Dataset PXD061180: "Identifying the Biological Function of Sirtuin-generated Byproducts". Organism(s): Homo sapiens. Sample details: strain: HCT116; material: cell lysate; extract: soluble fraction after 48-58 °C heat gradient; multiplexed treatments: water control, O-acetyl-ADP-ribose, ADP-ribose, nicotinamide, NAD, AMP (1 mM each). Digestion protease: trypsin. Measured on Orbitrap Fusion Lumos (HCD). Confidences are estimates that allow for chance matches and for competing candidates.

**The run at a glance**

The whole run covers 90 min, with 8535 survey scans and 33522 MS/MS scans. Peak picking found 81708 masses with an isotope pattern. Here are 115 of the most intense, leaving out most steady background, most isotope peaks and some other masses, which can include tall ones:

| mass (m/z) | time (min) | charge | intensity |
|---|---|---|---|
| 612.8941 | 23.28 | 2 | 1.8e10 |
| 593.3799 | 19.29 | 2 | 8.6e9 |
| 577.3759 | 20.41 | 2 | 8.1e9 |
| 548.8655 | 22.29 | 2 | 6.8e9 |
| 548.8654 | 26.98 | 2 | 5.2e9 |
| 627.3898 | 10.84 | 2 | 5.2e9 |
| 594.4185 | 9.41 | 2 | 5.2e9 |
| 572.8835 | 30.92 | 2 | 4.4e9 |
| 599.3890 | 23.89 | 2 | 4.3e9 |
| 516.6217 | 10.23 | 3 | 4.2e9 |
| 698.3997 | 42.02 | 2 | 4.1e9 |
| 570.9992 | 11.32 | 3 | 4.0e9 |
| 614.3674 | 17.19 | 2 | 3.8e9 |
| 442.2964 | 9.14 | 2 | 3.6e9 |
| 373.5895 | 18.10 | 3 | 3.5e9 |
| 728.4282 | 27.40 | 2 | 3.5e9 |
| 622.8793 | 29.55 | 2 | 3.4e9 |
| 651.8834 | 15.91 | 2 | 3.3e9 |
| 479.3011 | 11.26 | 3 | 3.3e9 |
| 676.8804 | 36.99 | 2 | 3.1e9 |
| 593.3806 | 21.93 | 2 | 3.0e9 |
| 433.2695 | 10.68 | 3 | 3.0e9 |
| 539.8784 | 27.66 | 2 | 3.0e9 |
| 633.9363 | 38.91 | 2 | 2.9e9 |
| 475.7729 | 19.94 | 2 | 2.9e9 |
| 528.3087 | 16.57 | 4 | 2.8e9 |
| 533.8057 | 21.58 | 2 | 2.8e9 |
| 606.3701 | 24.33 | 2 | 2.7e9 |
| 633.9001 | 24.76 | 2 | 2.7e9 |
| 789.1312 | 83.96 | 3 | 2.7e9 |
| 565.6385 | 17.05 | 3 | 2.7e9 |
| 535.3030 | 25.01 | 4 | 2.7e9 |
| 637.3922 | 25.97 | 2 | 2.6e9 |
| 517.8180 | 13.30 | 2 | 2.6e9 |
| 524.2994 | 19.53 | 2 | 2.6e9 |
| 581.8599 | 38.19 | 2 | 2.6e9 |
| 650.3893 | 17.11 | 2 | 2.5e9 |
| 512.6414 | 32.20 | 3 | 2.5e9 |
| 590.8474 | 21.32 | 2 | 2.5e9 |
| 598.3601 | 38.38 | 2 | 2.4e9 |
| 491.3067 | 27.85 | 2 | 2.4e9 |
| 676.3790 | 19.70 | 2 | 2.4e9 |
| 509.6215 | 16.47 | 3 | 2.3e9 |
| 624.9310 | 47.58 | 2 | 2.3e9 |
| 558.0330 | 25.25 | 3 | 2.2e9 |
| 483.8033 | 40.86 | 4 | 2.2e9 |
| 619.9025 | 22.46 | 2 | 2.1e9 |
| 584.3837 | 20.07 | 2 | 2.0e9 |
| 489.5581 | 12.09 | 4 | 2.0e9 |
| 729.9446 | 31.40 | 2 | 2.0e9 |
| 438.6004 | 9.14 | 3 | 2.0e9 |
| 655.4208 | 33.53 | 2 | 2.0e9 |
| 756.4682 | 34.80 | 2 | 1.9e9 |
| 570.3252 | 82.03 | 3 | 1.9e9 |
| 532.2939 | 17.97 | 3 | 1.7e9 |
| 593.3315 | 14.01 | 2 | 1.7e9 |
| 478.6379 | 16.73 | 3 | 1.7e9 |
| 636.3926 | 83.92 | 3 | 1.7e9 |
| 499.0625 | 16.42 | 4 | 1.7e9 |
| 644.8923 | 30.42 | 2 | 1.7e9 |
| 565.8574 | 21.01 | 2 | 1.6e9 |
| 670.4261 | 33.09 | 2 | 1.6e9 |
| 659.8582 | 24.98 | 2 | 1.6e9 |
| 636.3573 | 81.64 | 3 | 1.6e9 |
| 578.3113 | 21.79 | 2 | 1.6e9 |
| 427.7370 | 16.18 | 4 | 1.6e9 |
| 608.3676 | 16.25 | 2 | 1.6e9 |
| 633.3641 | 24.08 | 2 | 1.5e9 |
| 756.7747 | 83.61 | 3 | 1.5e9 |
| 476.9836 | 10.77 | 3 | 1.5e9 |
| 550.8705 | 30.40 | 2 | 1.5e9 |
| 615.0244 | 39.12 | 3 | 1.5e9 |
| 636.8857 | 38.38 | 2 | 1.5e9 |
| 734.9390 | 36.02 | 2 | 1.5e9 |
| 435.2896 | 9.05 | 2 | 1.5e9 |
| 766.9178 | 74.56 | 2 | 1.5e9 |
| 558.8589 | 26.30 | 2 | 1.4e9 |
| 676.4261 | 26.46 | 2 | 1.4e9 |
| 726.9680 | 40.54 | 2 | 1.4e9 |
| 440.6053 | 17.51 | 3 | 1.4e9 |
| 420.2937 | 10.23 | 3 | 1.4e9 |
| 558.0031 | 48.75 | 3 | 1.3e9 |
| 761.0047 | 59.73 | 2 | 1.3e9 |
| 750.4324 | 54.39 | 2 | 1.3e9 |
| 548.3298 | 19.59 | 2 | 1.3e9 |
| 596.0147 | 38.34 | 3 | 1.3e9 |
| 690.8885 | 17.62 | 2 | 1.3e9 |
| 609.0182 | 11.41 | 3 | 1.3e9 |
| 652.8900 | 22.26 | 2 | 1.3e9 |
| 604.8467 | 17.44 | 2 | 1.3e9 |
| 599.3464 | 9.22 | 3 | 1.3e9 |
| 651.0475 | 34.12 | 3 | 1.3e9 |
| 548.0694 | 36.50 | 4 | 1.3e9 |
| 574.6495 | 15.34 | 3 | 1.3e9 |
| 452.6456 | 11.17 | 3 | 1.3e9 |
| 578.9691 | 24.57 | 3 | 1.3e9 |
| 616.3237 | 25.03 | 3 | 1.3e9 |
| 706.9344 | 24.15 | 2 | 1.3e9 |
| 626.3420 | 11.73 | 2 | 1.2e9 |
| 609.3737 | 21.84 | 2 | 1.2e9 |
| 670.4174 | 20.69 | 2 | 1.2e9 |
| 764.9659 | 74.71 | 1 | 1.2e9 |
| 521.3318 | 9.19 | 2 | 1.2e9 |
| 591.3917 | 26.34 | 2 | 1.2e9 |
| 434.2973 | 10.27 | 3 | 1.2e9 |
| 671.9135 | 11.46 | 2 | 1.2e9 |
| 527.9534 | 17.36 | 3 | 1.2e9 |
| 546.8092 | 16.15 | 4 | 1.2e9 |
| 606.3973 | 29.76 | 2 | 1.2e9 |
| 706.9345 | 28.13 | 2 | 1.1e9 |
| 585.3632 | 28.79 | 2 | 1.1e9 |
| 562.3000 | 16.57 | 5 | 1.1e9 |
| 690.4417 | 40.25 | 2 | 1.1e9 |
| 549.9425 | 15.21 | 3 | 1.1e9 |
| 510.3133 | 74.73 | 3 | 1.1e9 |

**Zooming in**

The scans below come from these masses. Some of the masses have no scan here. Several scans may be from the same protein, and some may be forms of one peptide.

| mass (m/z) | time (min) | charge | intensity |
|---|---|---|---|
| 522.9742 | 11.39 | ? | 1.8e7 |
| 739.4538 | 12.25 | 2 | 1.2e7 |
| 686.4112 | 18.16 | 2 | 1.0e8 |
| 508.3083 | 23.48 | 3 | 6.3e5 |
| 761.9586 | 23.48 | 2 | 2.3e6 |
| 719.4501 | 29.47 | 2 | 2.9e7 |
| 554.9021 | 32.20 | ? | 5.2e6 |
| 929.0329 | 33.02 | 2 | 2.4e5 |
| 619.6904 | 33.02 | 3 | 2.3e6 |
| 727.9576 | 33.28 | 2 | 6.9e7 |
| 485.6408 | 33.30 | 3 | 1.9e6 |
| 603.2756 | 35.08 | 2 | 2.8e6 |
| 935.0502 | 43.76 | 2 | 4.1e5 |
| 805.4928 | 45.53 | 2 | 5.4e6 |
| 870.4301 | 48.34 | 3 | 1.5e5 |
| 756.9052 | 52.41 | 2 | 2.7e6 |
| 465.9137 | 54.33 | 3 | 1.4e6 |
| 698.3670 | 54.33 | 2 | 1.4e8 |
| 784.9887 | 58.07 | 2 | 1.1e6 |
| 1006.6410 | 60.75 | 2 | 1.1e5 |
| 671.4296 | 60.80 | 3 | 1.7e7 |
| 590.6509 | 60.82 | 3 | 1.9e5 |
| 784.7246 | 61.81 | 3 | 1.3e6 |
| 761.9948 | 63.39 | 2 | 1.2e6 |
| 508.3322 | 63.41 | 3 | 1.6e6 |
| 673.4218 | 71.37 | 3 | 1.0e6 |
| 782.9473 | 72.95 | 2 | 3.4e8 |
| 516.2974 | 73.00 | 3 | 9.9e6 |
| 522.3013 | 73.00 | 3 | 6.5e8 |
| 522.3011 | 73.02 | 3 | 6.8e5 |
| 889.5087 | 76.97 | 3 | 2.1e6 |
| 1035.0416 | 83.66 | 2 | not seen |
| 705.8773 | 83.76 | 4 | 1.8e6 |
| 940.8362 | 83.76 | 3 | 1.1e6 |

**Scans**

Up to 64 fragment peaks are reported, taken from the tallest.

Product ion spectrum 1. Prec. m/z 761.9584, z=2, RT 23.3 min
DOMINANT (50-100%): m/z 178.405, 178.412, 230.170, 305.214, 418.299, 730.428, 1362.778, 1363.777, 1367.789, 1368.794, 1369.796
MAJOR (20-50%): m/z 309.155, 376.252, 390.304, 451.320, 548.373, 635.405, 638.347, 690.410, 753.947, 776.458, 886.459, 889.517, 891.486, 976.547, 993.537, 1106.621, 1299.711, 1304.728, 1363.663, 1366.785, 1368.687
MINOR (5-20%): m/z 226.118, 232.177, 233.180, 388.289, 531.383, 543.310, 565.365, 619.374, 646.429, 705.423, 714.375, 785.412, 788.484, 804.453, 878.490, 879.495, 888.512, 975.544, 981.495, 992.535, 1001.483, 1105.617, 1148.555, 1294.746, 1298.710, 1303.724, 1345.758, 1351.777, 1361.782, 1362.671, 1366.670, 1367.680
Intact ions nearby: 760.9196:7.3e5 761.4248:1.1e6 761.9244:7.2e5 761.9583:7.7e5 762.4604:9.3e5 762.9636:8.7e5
Fragment annotation:
305.214: tag ion
390.304: a1
418.299: b1
451.320: y1
531.383: b2
548.373: y2
635.405: y3
878.490: y6
888.512: b6
975.544: b7
992.535: y7
1105.617: y8
Interpretation: (tmtpro)-ILNGGESPK(tmtpro) - very strong

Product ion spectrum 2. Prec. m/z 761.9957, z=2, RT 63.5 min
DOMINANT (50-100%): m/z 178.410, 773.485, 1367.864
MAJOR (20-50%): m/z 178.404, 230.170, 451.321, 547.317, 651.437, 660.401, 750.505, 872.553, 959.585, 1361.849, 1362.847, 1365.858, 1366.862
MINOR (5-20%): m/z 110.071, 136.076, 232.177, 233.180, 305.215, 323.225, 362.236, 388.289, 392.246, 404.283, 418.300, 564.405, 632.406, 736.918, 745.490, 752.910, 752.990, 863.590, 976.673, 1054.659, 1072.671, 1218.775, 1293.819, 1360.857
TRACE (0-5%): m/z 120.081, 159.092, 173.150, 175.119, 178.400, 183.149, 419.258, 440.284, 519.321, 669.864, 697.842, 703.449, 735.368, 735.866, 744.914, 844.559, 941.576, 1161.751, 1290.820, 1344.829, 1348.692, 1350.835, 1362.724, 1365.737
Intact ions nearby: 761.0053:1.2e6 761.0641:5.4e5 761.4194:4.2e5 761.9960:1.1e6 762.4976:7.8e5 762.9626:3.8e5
Fragment annotation:
305.215: tag ion
362.236: b1
419.258: b2
451.321: y1
519.321: a3
547.317: b3
564.405: y2
632.406: a4
651.437: y3
660.401: b4
745.490: a5
750.505: y4
752.990: precursor-H2O²⁺
773.485: b5
844.559: a6
863.590: y5
872.553: b6
941.576: b7-H2O
959.585: b7
976.673: y6
1054.659: b8-H2O
1072.671: b8
1161.751: y8
Interpretation: (tmtpro)-GGQLLVSLK(tmtpro) - very strong

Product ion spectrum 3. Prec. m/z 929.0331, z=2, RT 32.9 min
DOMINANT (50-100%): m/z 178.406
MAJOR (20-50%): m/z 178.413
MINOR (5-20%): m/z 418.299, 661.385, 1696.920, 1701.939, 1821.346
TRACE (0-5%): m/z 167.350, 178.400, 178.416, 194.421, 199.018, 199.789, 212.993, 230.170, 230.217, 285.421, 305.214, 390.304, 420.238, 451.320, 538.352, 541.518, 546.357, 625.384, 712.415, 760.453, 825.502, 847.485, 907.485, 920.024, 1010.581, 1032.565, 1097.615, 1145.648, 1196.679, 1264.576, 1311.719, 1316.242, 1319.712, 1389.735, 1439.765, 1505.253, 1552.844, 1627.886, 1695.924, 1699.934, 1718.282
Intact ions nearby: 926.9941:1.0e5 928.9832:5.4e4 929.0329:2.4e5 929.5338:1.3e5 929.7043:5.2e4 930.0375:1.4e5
Fragment annotation:
305.214: tag ion
390.304: a1
418.299: b1
451.320: y1
538.352: y2
546.357: b2
625.384: y3
661.385: b3
712.415: y4
760.453: b4
825.502: y5
847.485: b5
920.024: precursor-H2O²⁺
1010.581: y7
1032.565: b7
1097.615: y8
1145.648: b8
1196.679: y9
1311.719: y10
1319.712: b10
1439.765: y11
Interpretation: (tmtpro)-LQDVSGQLSSSK(tmtpro) - very strong

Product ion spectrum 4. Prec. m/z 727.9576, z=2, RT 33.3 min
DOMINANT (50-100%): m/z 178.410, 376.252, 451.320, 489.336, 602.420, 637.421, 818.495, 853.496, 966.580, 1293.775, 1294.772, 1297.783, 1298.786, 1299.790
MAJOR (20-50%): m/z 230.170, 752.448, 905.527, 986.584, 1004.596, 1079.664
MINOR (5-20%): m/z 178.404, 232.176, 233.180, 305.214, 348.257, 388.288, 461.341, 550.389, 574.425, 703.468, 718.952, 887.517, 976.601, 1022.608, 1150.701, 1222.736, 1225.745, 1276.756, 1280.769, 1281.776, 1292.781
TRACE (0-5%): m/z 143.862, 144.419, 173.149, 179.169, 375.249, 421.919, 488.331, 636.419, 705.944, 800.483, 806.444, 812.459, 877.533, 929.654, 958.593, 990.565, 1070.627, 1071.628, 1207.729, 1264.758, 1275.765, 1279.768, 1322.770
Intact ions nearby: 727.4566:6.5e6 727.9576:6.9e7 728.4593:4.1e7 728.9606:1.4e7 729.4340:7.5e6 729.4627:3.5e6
Fragment annotation:
305.214: tag ion
348.257: a1
376.252: b1
451.320: y1
461.341: a2
489.336: b2
550.389: y2
574.425: a3
602.420: b3
637.421: y3
703.468: b4
718.952: precursor-H2O²⁺
752.448: y4
800.483: b5-H2O
818.495: b5
853.496: y5
877.533: a6
887.517: b6-H2O
905.527: b6
966.580: y6
976.601: a7
986.584: b7-H2O
1004.596: b7
1079.664: y7
Interpretation: (tmtpro)-AIITDSVK(tmtpro) - very strong

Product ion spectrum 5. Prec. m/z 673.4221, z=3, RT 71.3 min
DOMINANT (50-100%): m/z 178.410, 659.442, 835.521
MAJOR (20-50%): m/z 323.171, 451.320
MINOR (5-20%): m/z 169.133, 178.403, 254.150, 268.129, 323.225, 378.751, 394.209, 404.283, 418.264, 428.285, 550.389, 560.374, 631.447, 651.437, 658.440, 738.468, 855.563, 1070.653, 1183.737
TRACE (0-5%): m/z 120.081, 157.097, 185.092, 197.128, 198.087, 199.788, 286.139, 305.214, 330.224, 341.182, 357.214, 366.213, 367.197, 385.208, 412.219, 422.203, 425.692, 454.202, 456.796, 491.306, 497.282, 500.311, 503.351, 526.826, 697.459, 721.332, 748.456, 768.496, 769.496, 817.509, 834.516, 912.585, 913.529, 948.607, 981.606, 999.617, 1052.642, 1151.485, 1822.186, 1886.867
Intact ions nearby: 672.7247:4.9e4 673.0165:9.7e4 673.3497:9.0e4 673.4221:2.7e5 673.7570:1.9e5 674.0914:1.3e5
Fragment annotation:
157.097: internal-VG
169.133: internal-VP-CO
185.092: internal-PS
197.128: internal-VP
254.150: internal-GVP
268.129: internal-PST-H2O
286.139: internal-PST
305.214: tag ion
341.182: internal-PVGS
385.208: internal-PSTV
404.283: b1
412.219: internal-PVGSA
418.264: y5²⁺
451.320: y1
503.351: b2
550.389: y2
560.374: b3
631.447: a4
651.437: y3
659.442: b4
738.468: y4
817.509: y5-H2O
835.521: y5
855.563: b6
912.585: b7
948.607: y6
981.606: b8-H2O
999.617: b8
1052.642: b9-H2O
1070.653: b9
1183.737: b10
Interpretation: (tmtpro)-VVGVPVGSALPSTVK(tmtpro) - very strong

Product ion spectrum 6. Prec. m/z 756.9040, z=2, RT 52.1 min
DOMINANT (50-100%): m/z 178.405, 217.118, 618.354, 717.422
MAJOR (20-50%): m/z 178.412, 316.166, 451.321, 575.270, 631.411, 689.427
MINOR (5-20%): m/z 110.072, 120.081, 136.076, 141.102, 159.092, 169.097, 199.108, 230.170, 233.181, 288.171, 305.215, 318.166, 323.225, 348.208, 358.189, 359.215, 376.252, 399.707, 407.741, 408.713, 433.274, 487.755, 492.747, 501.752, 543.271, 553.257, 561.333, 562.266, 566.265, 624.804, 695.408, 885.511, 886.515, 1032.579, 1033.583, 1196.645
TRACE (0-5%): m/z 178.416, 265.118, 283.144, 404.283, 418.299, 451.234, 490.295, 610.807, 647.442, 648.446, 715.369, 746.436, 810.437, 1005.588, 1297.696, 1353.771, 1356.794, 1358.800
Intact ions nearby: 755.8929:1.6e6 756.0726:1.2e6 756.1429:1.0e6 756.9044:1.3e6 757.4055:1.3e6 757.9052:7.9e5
Fragment annotation:
120.081: immonium F
136.076: immonium Y
141.102: internal-PA-CO
169.097: internal-PA
199.108: y2-H2O
217.118: y2
265.118: internal-YT
305.215: tag ion
316.166: internal-PAF
318.166: y3
376.252: b1
433.274: b2
490.295: b3
561.333: b4
618.354: b5
689.427: a6
717.422: b6
885.511: b8
886.515: b8 13C
1032.579: b9
Interpretation: (tmtpro)-AGGAGVPAFYTPT - very strong

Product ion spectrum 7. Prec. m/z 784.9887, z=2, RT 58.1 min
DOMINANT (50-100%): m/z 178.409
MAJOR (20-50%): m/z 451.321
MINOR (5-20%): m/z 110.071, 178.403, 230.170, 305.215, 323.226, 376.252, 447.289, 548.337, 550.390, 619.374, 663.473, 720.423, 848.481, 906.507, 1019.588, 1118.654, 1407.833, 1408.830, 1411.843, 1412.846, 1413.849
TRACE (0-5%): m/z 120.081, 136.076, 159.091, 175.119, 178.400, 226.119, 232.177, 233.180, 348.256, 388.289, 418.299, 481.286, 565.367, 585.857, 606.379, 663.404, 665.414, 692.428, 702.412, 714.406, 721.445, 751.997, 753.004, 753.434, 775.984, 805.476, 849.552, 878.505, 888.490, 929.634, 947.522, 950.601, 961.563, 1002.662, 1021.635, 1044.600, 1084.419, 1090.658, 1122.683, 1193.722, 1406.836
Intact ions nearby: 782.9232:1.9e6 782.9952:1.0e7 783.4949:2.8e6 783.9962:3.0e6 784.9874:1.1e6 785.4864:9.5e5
Fragment annotation:
159.091: immonium W
305.215: tag ion
348.256: a1
376.252: b1
447.289: b2
451.321: y1
548.337: b3
550.390: y2
619.374: b4
663.473: y3
692.428: a5
702.412: b5-H2O
720.423: b5
775.984: precursor-H2O²⁺
849.552: y4
878.505: a6
888.490: b6-H2O
906.507: b6
950.601: y5
1019.588: b7
1021.635: y6
1090.658: a8
1118.654: b8
1122.683: y7
1193.722: y8
Interpretation: (tmtpro)-AATATWLVK(tmtpro) - very strong

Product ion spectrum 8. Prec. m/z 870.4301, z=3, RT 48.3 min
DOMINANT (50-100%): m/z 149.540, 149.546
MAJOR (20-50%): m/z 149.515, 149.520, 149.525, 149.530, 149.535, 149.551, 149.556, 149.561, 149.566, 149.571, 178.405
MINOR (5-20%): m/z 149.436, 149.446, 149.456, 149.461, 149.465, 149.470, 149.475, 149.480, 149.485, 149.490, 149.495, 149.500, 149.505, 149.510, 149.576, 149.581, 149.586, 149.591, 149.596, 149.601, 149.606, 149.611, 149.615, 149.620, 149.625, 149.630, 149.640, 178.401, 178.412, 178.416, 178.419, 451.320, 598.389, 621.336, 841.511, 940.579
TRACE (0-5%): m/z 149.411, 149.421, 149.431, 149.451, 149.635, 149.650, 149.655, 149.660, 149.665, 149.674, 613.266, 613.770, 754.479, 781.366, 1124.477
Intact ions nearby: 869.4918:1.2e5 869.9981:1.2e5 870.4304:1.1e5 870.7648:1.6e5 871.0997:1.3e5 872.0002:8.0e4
Fragment annotation:
451.320: y1
598.389: y2
621.336: b3
754.479: y4
781.366: b4
841.511: y5
940.579: y6
1124.477: b8
Interpretation: (tmtpro)-C(cam)GVC(cam)GGDNTGC(cam)QVVSGVFK(tmtpro) - strong

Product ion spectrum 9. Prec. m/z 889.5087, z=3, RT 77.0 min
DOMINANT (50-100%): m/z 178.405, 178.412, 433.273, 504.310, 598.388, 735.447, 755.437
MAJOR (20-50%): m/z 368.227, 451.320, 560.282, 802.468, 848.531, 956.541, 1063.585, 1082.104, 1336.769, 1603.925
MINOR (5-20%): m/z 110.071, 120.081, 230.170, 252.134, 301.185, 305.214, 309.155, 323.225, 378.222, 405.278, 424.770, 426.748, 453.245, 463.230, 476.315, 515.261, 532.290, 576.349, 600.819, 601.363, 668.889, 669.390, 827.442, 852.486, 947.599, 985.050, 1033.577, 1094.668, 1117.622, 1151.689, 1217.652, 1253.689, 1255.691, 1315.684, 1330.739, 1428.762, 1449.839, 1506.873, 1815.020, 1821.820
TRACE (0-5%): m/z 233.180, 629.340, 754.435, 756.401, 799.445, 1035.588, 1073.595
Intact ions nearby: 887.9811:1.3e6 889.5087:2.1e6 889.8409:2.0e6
Fragment annotation:
110.071: immonium H
120.081: immonium F
252.134: internal-PPG
305.214: tag ion
309.155: internal-PPN
368.227: y3²⁺
405.278: a1
424.770: y4²⁺
433.273: b1
451.320: y1
453.245: internal-PGLGQ
463.230: internal-PGPPN
476.315: a2
504.310: b2
560.282: internal-PPGPPN
576.349: y7²⁺
598.388: y2
601.363: b3
668.889: y9²⁺
669.390: y9²⁺ 13C
735.447: y3
755.437: b5
802.468: y12²⁺
848.531: y4
852.486: b6
947.599: y5
956.541: y15²⁺
985.050: y16²⁺
1033.577: y17²⁺
1035.588: a8
1063.585: b8
1073.595: y18-NH3²⁺
1082.104: y18²⁺
1094.668: y6
1117.622: y19²⁺
1151.689: y7
1217.652: b10
1330.739: b11
1336.769: y9
1506.873: y11
1603.925: y12
1815.020: y14
Interpretation: (tmtpro)-QAPPGPPNPGLGQGFVLHFK(tmtpro) - very strong

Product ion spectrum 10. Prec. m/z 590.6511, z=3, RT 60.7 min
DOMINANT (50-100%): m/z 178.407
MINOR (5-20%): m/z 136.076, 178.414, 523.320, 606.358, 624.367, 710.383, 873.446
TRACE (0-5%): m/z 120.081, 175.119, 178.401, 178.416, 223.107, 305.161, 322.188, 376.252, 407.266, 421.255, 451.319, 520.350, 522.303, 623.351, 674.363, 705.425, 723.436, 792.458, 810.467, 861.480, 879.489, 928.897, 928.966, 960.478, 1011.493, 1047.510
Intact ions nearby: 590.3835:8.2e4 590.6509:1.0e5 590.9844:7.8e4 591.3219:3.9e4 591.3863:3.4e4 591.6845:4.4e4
Fragment annotation:
120.081: immonium F
136.076: immonium Y
175.119: y1
305.161: y2-NH3
322.188: y2
376.252: b1
421.255: y3
522.303: y4
523.320: b2
606.358: b3-H2O
623.351: y5
624.367: b3
705.425: b4-H2O
710.383: y6
723.436: b4
792.458: b5-H2O
810.467: b5
873.446: y7
879.489: b6-H2O
960.478: y8
1047.510: y9
Interpretation: (tmtpro)-AFTVSSYSTTVFR - very strong

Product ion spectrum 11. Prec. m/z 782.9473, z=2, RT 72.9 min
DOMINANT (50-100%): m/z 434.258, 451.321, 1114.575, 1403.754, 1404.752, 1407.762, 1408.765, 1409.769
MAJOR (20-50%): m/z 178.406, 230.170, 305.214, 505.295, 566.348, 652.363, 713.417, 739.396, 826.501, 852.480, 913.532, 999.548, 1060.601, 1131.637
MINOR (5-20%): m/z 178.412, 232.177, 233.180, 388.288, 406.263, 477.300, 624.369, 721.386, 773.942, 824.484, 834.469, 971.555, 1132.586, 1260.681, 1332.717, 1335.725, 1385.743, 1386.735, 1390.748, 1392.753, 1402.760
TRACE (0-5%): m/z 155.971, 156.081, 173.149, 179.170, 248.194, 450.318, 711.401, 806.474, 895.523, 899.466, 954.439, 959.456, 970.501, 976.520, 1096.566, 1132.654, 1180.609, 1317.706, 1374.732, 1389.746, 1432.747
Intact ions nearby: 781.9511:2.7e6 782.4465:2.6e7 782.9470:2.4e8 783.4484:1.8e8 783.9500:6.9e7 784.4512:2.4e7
Fragment annotation:
305.214: tag ion
406.263: a1
434.258: b1
451.321: y1
477.300: a2
505.295: b2
566.348: y2
624.369: a3
652.363: b3
711.401: a4
713.417: y3
721.386: b4-H2O
739.396: b4
773.942: precursor-H2O²⁺
824.484: a5
826.501: y4
834.469: b5-H2O
852.480: b5
895.523: y5-H2O
913.532: y5
971.555: a6
999.548: b6
1060.601: y6
1096.566: b7-H2O
1114.575: b7
1131.637: y7
Interpretation: (tmtpro)-EAFSLFDK(tmtpro) - very strong

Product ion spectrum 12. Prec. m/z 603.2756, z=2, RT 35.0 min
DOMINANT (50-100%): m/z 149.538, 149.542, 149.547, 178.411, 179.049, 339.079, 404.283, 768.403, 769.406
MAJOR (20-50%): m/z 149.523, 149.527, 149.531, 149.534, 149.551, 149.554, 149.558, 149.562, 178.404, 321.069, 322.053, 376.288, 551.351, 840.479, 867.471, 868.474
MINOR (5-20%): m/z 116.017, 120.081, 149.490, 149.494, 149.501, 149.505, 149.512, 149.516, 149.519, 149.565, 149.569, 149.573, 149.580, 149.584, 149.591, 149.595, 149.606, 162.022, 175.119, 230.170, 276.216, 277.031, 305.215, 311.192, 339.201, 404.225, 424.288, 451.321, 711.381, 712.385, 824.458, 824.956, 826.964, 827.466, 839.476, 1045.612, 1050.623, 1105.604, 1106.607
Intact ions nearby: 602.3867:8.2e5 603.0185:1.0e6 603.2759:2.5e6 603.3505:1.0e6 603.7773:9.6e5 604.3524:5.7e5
Fragment annotation:
120.081: immonium F
179.049: y1
305.215: tag ion
321.069: y2-H2O
339.079: y2
376.288: a1
404.283: b1
551.351: b2
711.381: b3
768.403: b4
839.476: a5
867.471: b5
Interpretation: (tmtpro)-VFC(cam)GVC(cam)C(cam) - very strong

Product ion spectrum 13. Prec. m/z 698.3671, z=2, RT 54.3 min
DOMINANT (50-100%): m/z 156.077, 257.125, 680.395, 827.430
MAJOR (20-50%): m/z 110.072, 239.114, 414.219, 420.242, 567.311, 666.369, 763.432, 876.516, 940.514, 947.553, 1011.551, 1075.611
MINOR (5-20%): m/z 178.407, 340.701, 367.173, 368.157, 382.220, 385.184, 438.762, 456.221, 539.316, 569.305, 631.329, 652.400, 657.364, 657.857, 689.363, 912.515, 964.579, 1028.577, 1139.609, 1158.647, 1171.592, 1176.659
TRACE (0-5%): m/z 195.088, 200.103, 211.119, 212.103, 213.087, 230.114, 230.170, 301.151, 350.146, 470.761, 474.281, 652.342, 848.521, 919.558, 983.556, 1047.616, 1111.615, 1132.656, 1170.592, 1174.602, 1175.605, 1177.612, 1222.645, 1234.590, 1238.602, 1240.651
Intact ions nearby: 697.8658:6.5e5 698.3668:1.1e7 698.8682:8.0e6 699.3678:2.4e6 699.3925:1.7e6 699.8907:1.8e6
Fragment annotation:
110.072: immonium H
156.077: y1
200.103: internal-AQ
212.103: internal-QT-H2O
230.114: internal-QT
239.114: y2-H2O
257.125: y2
301.151: internal-AQT
367.173: y3-H2O
368.157: y3-NH3
385.184: y3
420.242: b1
456.221: y4
539.316: a2
567.311: b2
569.305: y5
652.342: y6-CH4SO
652.400: a3
666.369: precursor-CH4SO²⁺
680.395: b3
689.363: precursor-H2O²⁺
763.432: b4-CH4SO
827.430: b4
876.516: b5-CH4SO
912.515: a5
940.514: b5
947.553: b6-CH4SO
983.556: a6
1011.551: b6
1075.611: b7-CH4SO
1111.615: a7
1139.609: b7
1176.659: b8-CH4SO
1222.645: b8-H2O
1240.651: b8
Interpretation: (tmtpro)-DFLM(ox)LAQTH - very strong

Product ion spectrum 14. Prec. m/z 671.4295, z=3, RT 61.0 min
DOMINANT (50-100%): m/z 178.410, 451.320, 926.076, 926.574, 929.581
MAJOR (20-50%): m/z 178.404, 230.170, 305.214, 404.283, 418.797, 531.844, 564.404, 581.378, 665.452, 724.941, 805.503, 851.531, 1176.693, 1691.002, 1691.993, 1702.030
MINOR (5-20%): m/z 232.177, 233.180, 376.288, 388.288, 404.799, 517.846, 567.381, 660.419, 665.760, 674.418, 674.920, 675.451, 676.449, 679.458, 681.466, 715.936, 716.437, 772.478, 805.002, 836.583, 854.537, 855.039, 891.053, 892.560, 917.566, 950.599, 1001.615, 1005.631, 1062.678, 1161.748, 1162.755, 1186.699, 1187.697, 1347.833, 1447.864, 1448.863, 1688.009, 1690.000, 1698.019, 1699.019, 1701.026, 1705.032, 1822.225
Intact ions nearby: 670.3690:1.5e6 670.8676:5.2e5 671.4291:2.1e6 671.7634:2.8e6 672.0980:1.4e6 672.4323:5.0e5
Fragment annotation:
305.214: tag ion
376.288: a1
404.283: b1
418.797: b2²⁺
451.320: y1
531.844: b4²⁺
564.404: y2
581.378: b5²⁺
665.452: y3
674.418: b6²⁺
674.920: b6²⁺ 13C
715.936: b7-H2O²⁺
716.437: b7-H2O²⁺ 13C
724.941: b7²⁺
772.478: b8-H2O²⁺
805.002: y8²⁺
805.503: y8²⁺ 13C
836.583: b2
851.531: y4
950.599: y5
1062.678: b4
1161.748: b5
1162.755: b5 13C
1176.693: y7
1347.833: b6
1448.863: b7
Interpretation: (tmtpro)-VK(tmtpro)PEVWTLK(tmtpro) - very strong

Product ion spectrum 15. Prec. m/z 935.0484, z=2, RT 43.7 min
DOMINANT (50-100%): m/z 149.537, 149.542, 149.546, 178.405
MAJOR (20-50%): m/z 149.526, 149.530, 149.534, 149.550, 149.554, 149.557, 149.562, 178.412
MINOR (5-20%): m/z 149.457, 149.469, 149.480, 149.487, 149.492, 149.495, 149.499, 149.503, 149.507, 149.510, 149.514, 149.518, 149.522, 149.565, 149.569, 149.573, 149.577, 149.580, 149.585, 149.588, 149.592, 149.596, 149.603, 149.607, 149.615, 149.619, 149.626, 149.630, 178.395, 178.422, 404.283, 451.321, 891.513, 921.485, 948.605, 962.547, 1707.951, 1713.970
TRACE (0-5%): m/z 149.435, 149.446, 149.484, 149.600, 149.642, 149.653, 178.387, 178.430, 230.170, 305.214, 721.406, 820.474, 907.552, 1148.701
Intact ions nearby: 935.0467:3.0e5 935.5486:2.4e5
Fragment annotation:
305.214: tag ion
404.283: b1
451.321: y1
721.406: b4
820.474: b5
891.513: b6
907.552: y5
962.547: b7
1148.701: y8
Interpretation: (tmtpro)-VTSEVAASLQQK(tmtpro) - strong

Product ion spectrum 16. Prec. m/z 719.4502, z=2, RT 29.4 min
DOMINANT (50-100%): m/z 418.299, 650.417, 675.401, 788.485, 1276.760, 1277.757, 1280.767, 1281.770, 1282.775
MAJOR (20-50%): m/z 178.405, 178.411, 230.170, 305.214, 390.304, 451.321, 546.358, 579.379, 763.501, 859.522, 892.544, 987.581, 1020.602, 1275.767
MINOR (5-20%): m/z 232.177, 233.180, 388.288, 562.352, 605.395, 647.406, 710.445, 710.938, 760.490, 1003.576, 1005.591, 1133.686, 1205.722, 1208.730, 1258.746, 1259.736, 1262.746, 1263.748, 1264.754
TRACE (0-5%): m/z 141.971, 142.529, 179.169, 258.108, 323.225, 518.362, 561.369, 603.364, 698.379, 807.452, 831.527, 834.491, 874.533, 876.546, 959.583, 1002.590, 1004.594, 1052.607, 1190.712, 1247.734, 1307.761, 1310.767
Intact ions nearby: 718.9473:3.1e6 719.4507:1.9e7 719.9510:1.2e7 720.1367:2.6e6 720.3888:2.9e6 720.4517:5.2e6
Fragment annotation:
258.108: internal-QE
305.214: tag ion
390.304: a1
418.299: b1
451.321: y1
518.362: a2
546.358: b2
561.369: y2-H2O
562.352: y2-NH3
579.379: y2
647.406: a3
650.417: y3
675.401: b3
710.445: precursor-H2O²⁺
710.938: precursor-NH3²⁺
760.490: a4
763.501: y4
788.485: b4
831.527: a5
859.522: b5
874.533: y5-H2O
892.544: y5
959.583: a6
987.581: b6
1002.590: y6-H2O
1003.576: y6-NH3
1020.602: y6
Interpretation: (tmtpro)-LQEIAQK(tmtpro) - moderate / (tmtpro)-LQELAQK(tmtpro) - very weak
The sequence fits with Ile and with Leu.

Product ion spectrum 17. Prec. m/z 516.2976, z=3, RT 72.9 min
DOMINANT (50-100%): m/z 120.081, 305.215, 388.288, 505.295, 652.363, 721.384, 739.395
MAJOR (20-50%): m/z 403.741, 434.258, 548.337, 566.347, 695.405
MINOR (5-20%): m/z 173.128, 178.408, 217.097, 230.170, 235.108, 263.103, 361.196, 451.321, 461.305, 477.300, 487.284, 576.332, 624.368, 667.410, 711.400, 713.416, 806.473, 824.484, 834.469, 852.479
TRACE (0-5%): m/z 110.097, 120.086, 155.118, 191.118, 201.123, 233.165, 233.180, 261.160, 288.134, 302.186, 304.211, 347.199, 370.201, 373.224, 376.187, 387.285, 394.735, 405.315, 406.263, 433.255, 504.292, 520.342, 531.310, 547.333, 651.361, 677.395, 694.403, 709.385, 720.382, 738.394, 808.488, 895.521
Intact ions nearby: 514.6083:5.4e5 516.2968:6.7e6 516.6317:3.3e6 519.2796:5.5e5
Compared with scan 11, this peptide measures about 18.01 Da lighter. The peaks in common include that scan's b1, b2, b3, b4, b5 and y1. Shifted by that mass: that scan's y2 to 548.337, y3 to 695.405, y4 to 808.488, y5 to 895.521.
Fragment annotation:
120.081: immonium F
173.128: internal-SL-CO
201.123: internal-SL
217.097: internal-FS-H2O
233.165: internal-LF-CO
235.108: internal-FS
261.160: internal-LF
305.215: tag ion
406.263: a1
434.258: b1
451.321: y1
477.300: a2
487.284: b2-H2O
505.295: b2
531.310: y2-NH3
548.337: y2
624.368: a3
652.363: b3
677.395: y3-H2O
695.405: y3
711.400: a4
721.384: b4-H2O
739.395: b4
808.488: y4
824.484: a5
834.469: b5-H2O
852.479: b5
895.521: y5
Interpretation: (tmtpro)-EAFSLFD(-h2o)K(tmtpro) - strong

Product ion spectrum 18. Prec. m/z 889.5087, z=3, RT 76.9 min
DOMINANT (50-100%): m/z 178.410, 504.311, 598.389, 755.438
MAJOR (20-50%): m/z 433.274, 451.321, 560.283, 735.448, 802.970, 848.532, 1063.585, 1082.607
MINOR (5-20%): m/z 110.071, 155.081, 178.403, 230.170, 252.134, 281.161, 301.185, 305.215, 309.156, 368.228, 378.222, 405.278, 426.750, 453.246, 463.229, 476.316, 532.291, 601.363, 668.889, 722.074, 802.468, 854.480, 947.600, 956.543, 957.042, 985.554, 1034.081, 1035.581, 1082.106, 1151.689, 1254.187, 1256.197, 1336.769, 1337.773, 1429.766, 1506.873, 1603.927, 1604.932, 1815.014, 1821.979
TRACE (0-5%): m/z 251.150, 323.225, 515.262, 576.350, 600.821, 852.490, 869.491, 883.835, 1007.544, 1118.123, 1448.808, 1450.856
Same precursor as scan 9 and at about the same time. The peaks in common include that scan's y9, y9²⁺, y11, y12, y12²⁺, y14, y15²⁺ and y18²⁺.
Fragment annotation:
110.071: immonium H
155.081: internal-PG
251.150: internal-LH
252.134: internal-PPG
305.215: tag ion
309.156: internal-PPN
368.228: y3²⁺
405.278: a1
433.274: b1
451.321: y1
453.246: internal-PGLGQ
463.229: internal-PGPPN
476.316: a2
504.311: b2
560.283: internal-PPGPPN
576.350: y7²⁺
598.389: y2
601.363: b3
668.889: y9²⁺
735.448: y3
755.438: b5
802.468: y12²⁺
802.970: y12²⁺ 13C
848.532: y4
852.490: b6
883.835: precursor-NH3³⁺
947.600: y5
956.543: y15²⁺
1063.585: b8
1082.106: y18²⁺
1151.689: y7
1336.769: y9
1337.773: y9 13C
1506.873: y11
1603.927: y12
1604.932: y12 13C
1815.014: y14
Interpretation: (tmtpro)-QAPPGPPNPGLGQGFVLHFK(tmtpro) - very strong

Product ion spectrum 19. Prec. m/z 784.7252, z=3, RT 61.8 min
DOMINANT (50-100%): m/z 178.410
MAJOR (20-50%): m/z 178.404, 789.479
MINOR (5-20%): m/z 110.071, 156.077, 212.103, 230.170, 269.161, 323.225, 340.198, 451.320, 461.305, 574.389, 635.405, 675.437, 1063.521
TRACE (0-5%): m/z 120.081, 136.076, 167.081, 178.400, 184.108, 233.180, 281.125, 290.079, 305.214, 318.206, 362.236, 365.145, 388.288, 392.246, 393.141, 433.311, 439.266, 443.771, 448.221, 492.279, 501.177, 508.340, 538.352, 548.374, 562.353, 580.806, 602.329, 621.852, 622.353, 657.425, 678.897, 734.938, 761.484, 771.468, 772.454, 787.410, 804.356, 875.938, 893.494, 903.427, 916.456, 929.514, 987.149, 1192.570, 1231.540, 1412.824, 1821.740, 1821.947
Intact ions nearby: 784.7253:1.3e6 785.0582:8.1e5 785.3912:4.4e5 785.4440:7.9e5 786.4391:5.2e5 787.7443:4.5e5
Fragment annotation:
110.071: immonium H
120.081: immonium F
136.076: immonium Y
156.077: y1
269.161: y2
305.214: tag ion
340.198: y3
362.236: b1
433.311: a2
439.266: y4
448.221: internal-ANYV
461.305: b2
501.177: internal-PNC(cam)E
574.389: b3
602.329: y5
657.425: b4-H2O
675.437: b4
761.484: a5
771.468: b5-H2O
772.454: b5-NH3
787.410: y7
789.479: b5
916.456: y8
1063.521: y9
1192.570: y10
Interpretation: (tmtpro)-GVLTNPNC(cam)EFEANYVAIH - very strong

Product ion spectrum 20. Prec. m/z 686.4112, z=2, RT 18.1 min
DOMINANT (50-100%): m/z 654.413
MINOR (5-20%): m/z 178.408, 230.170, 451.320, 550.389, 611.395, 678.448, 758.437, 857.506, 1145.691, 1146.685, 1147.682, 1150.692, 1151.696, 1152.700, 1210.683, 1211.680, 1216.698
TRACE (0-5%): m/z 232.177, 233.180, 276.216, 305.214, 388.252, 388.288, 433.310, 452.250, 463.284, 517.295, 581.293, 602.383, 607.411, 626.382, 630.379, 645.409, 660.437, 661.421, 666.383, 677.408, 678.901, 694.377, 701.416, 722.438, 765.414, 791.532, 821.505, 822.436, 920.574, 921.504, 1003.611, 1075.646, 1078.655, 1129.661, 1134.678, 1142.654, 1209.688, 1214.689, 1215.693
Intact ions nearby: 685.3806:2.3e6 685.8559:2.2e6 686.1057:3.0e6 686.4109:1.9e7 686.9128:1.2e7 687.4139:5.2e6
Fragment annotation:
305.214: tag ion
433.310: y1-H2O
451.320: y1
452.250: b1
550.389: y2
607.411: y3
654.413: precursor-CH4SO²⁺
677.408: precursor-H2O²⁺
701.416: b4-CH4SO
722.438: y4
758.437: b5-CH4SO
765.414: b4
821.505: y5
822.436: b5
857.506: b6-CH4SO
920.574: y6
921.504: b6
Interpretation: (tmtpro)-M(ox)VVDGVK(tmtpro) - strong

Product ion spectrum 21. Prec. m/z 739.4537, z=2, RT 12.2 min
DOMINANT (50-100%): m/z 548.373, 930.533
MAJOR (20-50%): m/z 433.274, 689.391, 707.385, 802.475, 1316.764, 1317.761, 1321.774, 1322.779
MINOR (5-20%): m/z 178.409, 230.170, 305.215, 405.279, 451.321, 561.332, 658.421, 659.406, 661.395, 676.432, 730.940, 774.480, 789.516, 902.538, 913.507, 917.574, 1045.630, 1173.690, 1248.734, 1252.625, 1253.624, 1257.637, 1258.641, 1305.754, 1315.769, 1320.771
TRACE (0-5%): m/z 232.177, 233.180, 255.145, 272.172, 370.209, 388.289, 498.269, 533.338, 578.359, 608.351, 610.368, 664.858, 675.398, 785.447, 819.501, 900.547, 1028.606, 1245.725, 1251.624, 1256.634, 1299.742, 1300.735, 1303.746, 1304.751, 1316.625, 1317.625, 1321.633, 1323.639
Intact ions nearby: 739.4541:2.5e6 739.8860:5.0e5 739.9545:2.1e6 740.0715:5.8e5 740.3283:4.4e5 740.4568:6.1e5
Fragment annotation:
305.215: tag ion
370.209: internal-QQI
405.279: a1
433.274: b1
451.321: y1
498.269: internal-QQIQ
533.338: a2
548.373: y2
561.332: b2
658.421: y3-H2O
659.406: y3-NH3
661.395: a3
676.432: y3
689.391: b3
730.940: precursor-NH3²⁺
774.480: a4
785.447: b4-NH3
789.516: y4
802.475: b4
900.547: y5-NH3
902.538: a5
913.507: b5-NH3
917.574: y5
930.533: b5
1028.606: y6-NH3
1045.630: y6
Interpretation: (tmtpro)-QQQIQPK(tmtpro) - very strong

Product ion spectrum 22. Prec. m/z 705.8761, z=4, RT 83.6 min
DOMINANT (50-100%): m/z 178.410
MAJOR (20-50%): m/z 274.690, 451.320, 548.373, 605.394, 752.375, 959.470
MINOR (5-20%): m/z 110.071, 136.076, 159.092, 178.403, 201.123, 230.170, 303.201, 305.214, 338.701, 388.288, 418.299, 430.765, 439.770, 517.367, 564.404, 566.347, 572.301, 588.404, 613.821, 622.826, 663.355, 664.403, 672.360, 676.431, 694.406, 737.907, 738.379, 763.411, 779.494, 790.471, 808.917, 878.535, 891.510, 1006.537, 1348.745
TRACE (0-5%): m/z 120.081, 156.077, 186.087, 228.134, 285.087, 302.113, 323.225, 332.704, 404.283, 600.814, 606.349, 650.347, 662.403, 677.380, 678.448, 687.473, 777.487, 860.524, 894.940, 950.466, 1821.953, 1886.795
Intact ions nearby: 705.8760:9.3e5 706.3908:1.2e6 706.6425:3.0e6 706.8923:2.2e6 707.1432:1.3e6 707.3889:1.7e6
Fragment annotation:
110.071: immonium H
159.092: immonium W
186.087: internal-NA
201.123: internal-LS
228.134: internal-IN
274.690: y2²⁺
302.113: internal-WD
303.201: y3²⁺
305.214: tag ion
418.299: b1
451.320: y1
548.373: y2
572.301: b8²⁺
605.394: y3
613.821: b9-H2O²⁺
622.826: b9²⁺
663.355: b10-H2O²⁺
672.360: b10²⁺
676.431: y4
752.375: b11²⁺
790.471: y5
808.917: b12²⁺
891.510: b6
950.466: b14-H2O²⁺
959.470: b14²⁺
1006.537: b7
Interpretation: (tmtpro)-LLSASDDHTVC(cam)LWDINAGPK(tmtpro) - very strong

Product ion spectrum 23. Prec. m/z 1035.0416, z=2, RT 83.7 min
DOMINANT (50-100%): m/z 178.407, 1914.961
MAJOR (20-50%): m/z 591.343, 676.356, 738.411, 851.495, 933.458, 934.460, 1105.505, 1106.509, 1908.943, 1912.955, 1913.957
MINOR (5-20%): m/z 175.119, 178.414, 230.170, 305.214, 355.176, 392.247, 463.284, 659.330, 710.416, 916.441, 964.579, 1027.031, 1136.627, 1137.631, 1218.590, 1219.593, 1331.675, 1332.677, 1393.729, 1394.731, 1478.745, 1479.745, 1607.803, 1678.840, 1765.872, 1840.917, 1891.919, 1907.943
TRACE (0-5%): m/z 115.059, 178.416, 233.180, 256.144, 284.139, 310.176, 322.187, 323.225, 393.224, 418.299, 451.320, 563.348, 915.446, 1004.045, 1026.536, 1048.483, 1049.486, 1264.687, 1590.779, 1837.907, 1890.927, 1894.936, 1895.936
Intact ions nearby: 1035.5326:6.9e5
Fragment annotation:
175.119: y1
305.214: tag ion
322.187: y2
355.176: internal-PWA
392.247: b1
393.224: y3
463.284: b2
563.348: a3
591.343: b3
659.330: y5-NH3
676.356: y5
710.416: a4
738.411: b4
851.495: b5
915.446: y7-H2O
933.458: y7
934.460: y7 13C
964.579: b6
1026.536: precursor-NH3²⁺
1048.483: y8
1105.505: y9
1106.509: y9 13C
1136.627: b8
1137.631: b8 13C
1218.590: y10
1264.687: b9
1331.675: y11
1393.729: b10
1478.745: y12
Interpretation: (tmtpro)-SAQFLIGDQEPWAFR - very strong

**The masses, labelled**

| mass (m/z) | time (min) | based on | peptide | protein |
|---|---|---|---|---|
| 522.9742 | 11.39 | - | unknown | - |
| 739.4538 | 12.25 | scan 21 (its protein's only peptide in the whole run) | (tmtpro)-QQQIQPK(tmtpro) | NFAT5 (rests on one peptide) |
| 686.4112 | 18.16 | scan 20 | (tmtpro)-M(ox)VVDGVK(tmtpro) | CKB |
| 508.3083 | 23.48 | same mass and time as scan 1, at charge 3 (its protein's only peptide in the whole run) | (tmtpro)-ILNGGESPK(tmtpro) | STRN3 (rests on one peptide) |
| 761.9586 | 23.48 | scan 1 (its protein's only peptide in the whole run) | (tmtpro)-ILNGGESPK(tmtpro) | STRN3 (rests on one peptide) |
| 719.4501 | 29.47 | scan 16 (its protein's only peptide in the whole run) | (tmtpro)-LQEIAQK(tmtpro) (I or L uncertain) | POP1 (or a close relative) (rests on one peptide) |
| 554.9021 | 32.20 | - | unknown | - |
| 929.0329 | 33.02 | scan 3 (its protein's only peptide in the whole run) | (tmtpro)-LQDVSGQLSSSK(tmtpro) | BRD3 (rests on one peptide) |
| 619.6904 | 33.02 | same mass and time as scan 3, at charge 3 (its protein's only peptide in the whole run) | (tmtpro)-LQDVSGQLSSSK(tmtpro) | BRD3 (rests on one peptide) |
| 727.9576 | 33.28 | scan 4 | (tmtpro)-AIITDSVK(tmtpro) | IPO9 |
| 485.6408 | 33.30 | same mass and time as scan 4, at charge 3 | (tmtpro)-AIITDSVK(tmtpro) | IPO9 |
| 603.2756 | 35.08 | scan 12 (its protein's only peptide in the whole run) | (tmtpro)-VFC(cam)GVC(cam)C(cam) | ZFYVE16 (rests on one peptide) |
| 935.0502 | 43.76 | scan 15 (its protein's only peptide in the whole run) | (tmtpro)-VTSEVAASLQQK(tmtpro) | GPATCH2L (rests on one peptide) |
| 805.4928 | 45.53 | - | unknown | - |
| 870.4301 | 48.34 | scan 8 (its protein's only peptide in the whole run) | (tmtpro)-C(cam)GVC(cam)GGDNTGC(cam)QVVSGVFK(tmtpro) | THSD4 (rests on one peptide) |
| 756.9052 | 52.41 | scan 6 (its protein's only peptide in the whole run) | (tmtpro)-AGGAGVPAFYTPT | OXCT1 (or a close relative) (rests on one peptide) |
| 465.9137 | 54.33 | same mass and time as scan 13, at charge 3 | (tmtpro)-DFLM(ox)LAQTH | OSBP |
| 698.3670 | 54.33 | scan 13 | (tmtpro)-DFLM(ox)LAQTH | OSBP |
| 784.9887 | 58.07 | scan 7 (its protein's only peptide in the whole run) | (tmtpro)-AATATWLVK(tmtpro) | RUSF1 (rests on one peptide) |
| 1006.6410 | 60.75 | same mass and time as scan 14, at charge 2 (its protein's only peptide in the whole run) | (tmtpro)-VK(tmtpro)PEVWTLK(tmtpro) | PSME2 (rests on one peptide) |
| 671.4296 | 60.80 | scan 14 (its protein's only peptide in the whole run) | (tmtpro)-VK(tmtpro)PEVWTLK(tmtpro) | PSME2 (rests on one peptide) |
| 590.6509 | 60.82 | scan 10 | (tmtpro)-AFTVSSYSTTVFR | OSBP |
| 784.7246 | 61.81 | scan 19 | (tmtpro)-GVLTNPNC(cam)EFEANYVAIH | OGA |
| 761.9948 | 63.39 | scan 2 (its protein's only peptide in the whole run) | (tmtpro)-GGQLLVSLK(tmtpro) | UTP15 (rests on one peptide) |
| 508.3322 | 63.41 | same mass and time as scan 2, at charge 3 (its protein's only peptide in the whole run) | (tmtpro)-GGQLLVSLK(tmtpro) | UTP15 (rests on one peptide) |
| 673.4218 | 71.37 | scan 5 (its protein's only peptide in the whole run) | (tmtpro)-VVGVPVGSALPSTVK(tmtpro) | YEATS2 (rests on one peptide) |
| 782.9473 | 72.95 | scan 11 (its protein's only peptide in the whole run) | (tmtpro)-EAFSLFDK(tmtpro) | CALM1 (or a close relative) (rests on one peptide) |
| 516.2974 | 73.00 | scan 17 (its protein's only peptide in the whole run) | (tmtpro)-EAFSLFD(-h2o)K(tmtpro) | CALM1 (or a close relative) (rests on one peptide) |
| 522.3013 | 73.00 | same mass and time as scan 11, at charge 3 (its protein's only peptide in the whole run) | (tmtpro)-EAFSLFDK(tmtpro) | CALM1 (or a close relative) (rests on one peptide) |
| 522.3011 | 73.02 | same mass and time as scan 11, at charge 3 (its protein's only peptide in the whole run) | (tmtpro)-EAFSLFDK(tmtpro) | CALM1 (or a close relative) (rests on one peptide) |
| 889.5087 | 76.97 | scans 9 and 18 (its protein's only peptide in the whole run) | (tmtpro)-QAPPGPPNPGLGQGFVLHFK(tmtpro) | SEZ6L2 (rests on one peptide) |
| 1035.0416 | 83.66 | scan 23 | (tmtpro)-SAQFLIGDQEPWAFR | OGA |
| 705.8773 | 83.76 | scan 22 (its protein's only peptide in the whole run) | (tmtpro)-LLSASDDHTVC(cam)LWDINAGPK(tmtpro) | RBBP7 (rests on one peptide) |
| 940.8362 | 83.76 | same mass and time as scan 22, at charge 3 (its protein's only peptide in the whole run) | (tmtpro)-LLSASDDHTVC(cam)LWDINAGPK(tmtpro) | RBBP7 (rests on one peptide) |

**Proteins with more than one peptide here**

- Scans 10 and 13: 2 peptides of Oxysterol-binding protein 1 (OSBP, P22059). These scans cover residues 278-286 and 478-490 of its 807 residues.
- Scans 19 and 23: 2 peptides of Protein O-GlcNAcase (OGA, O60502). These scans cover residues 309-326 and 668-682 of its 916 residues.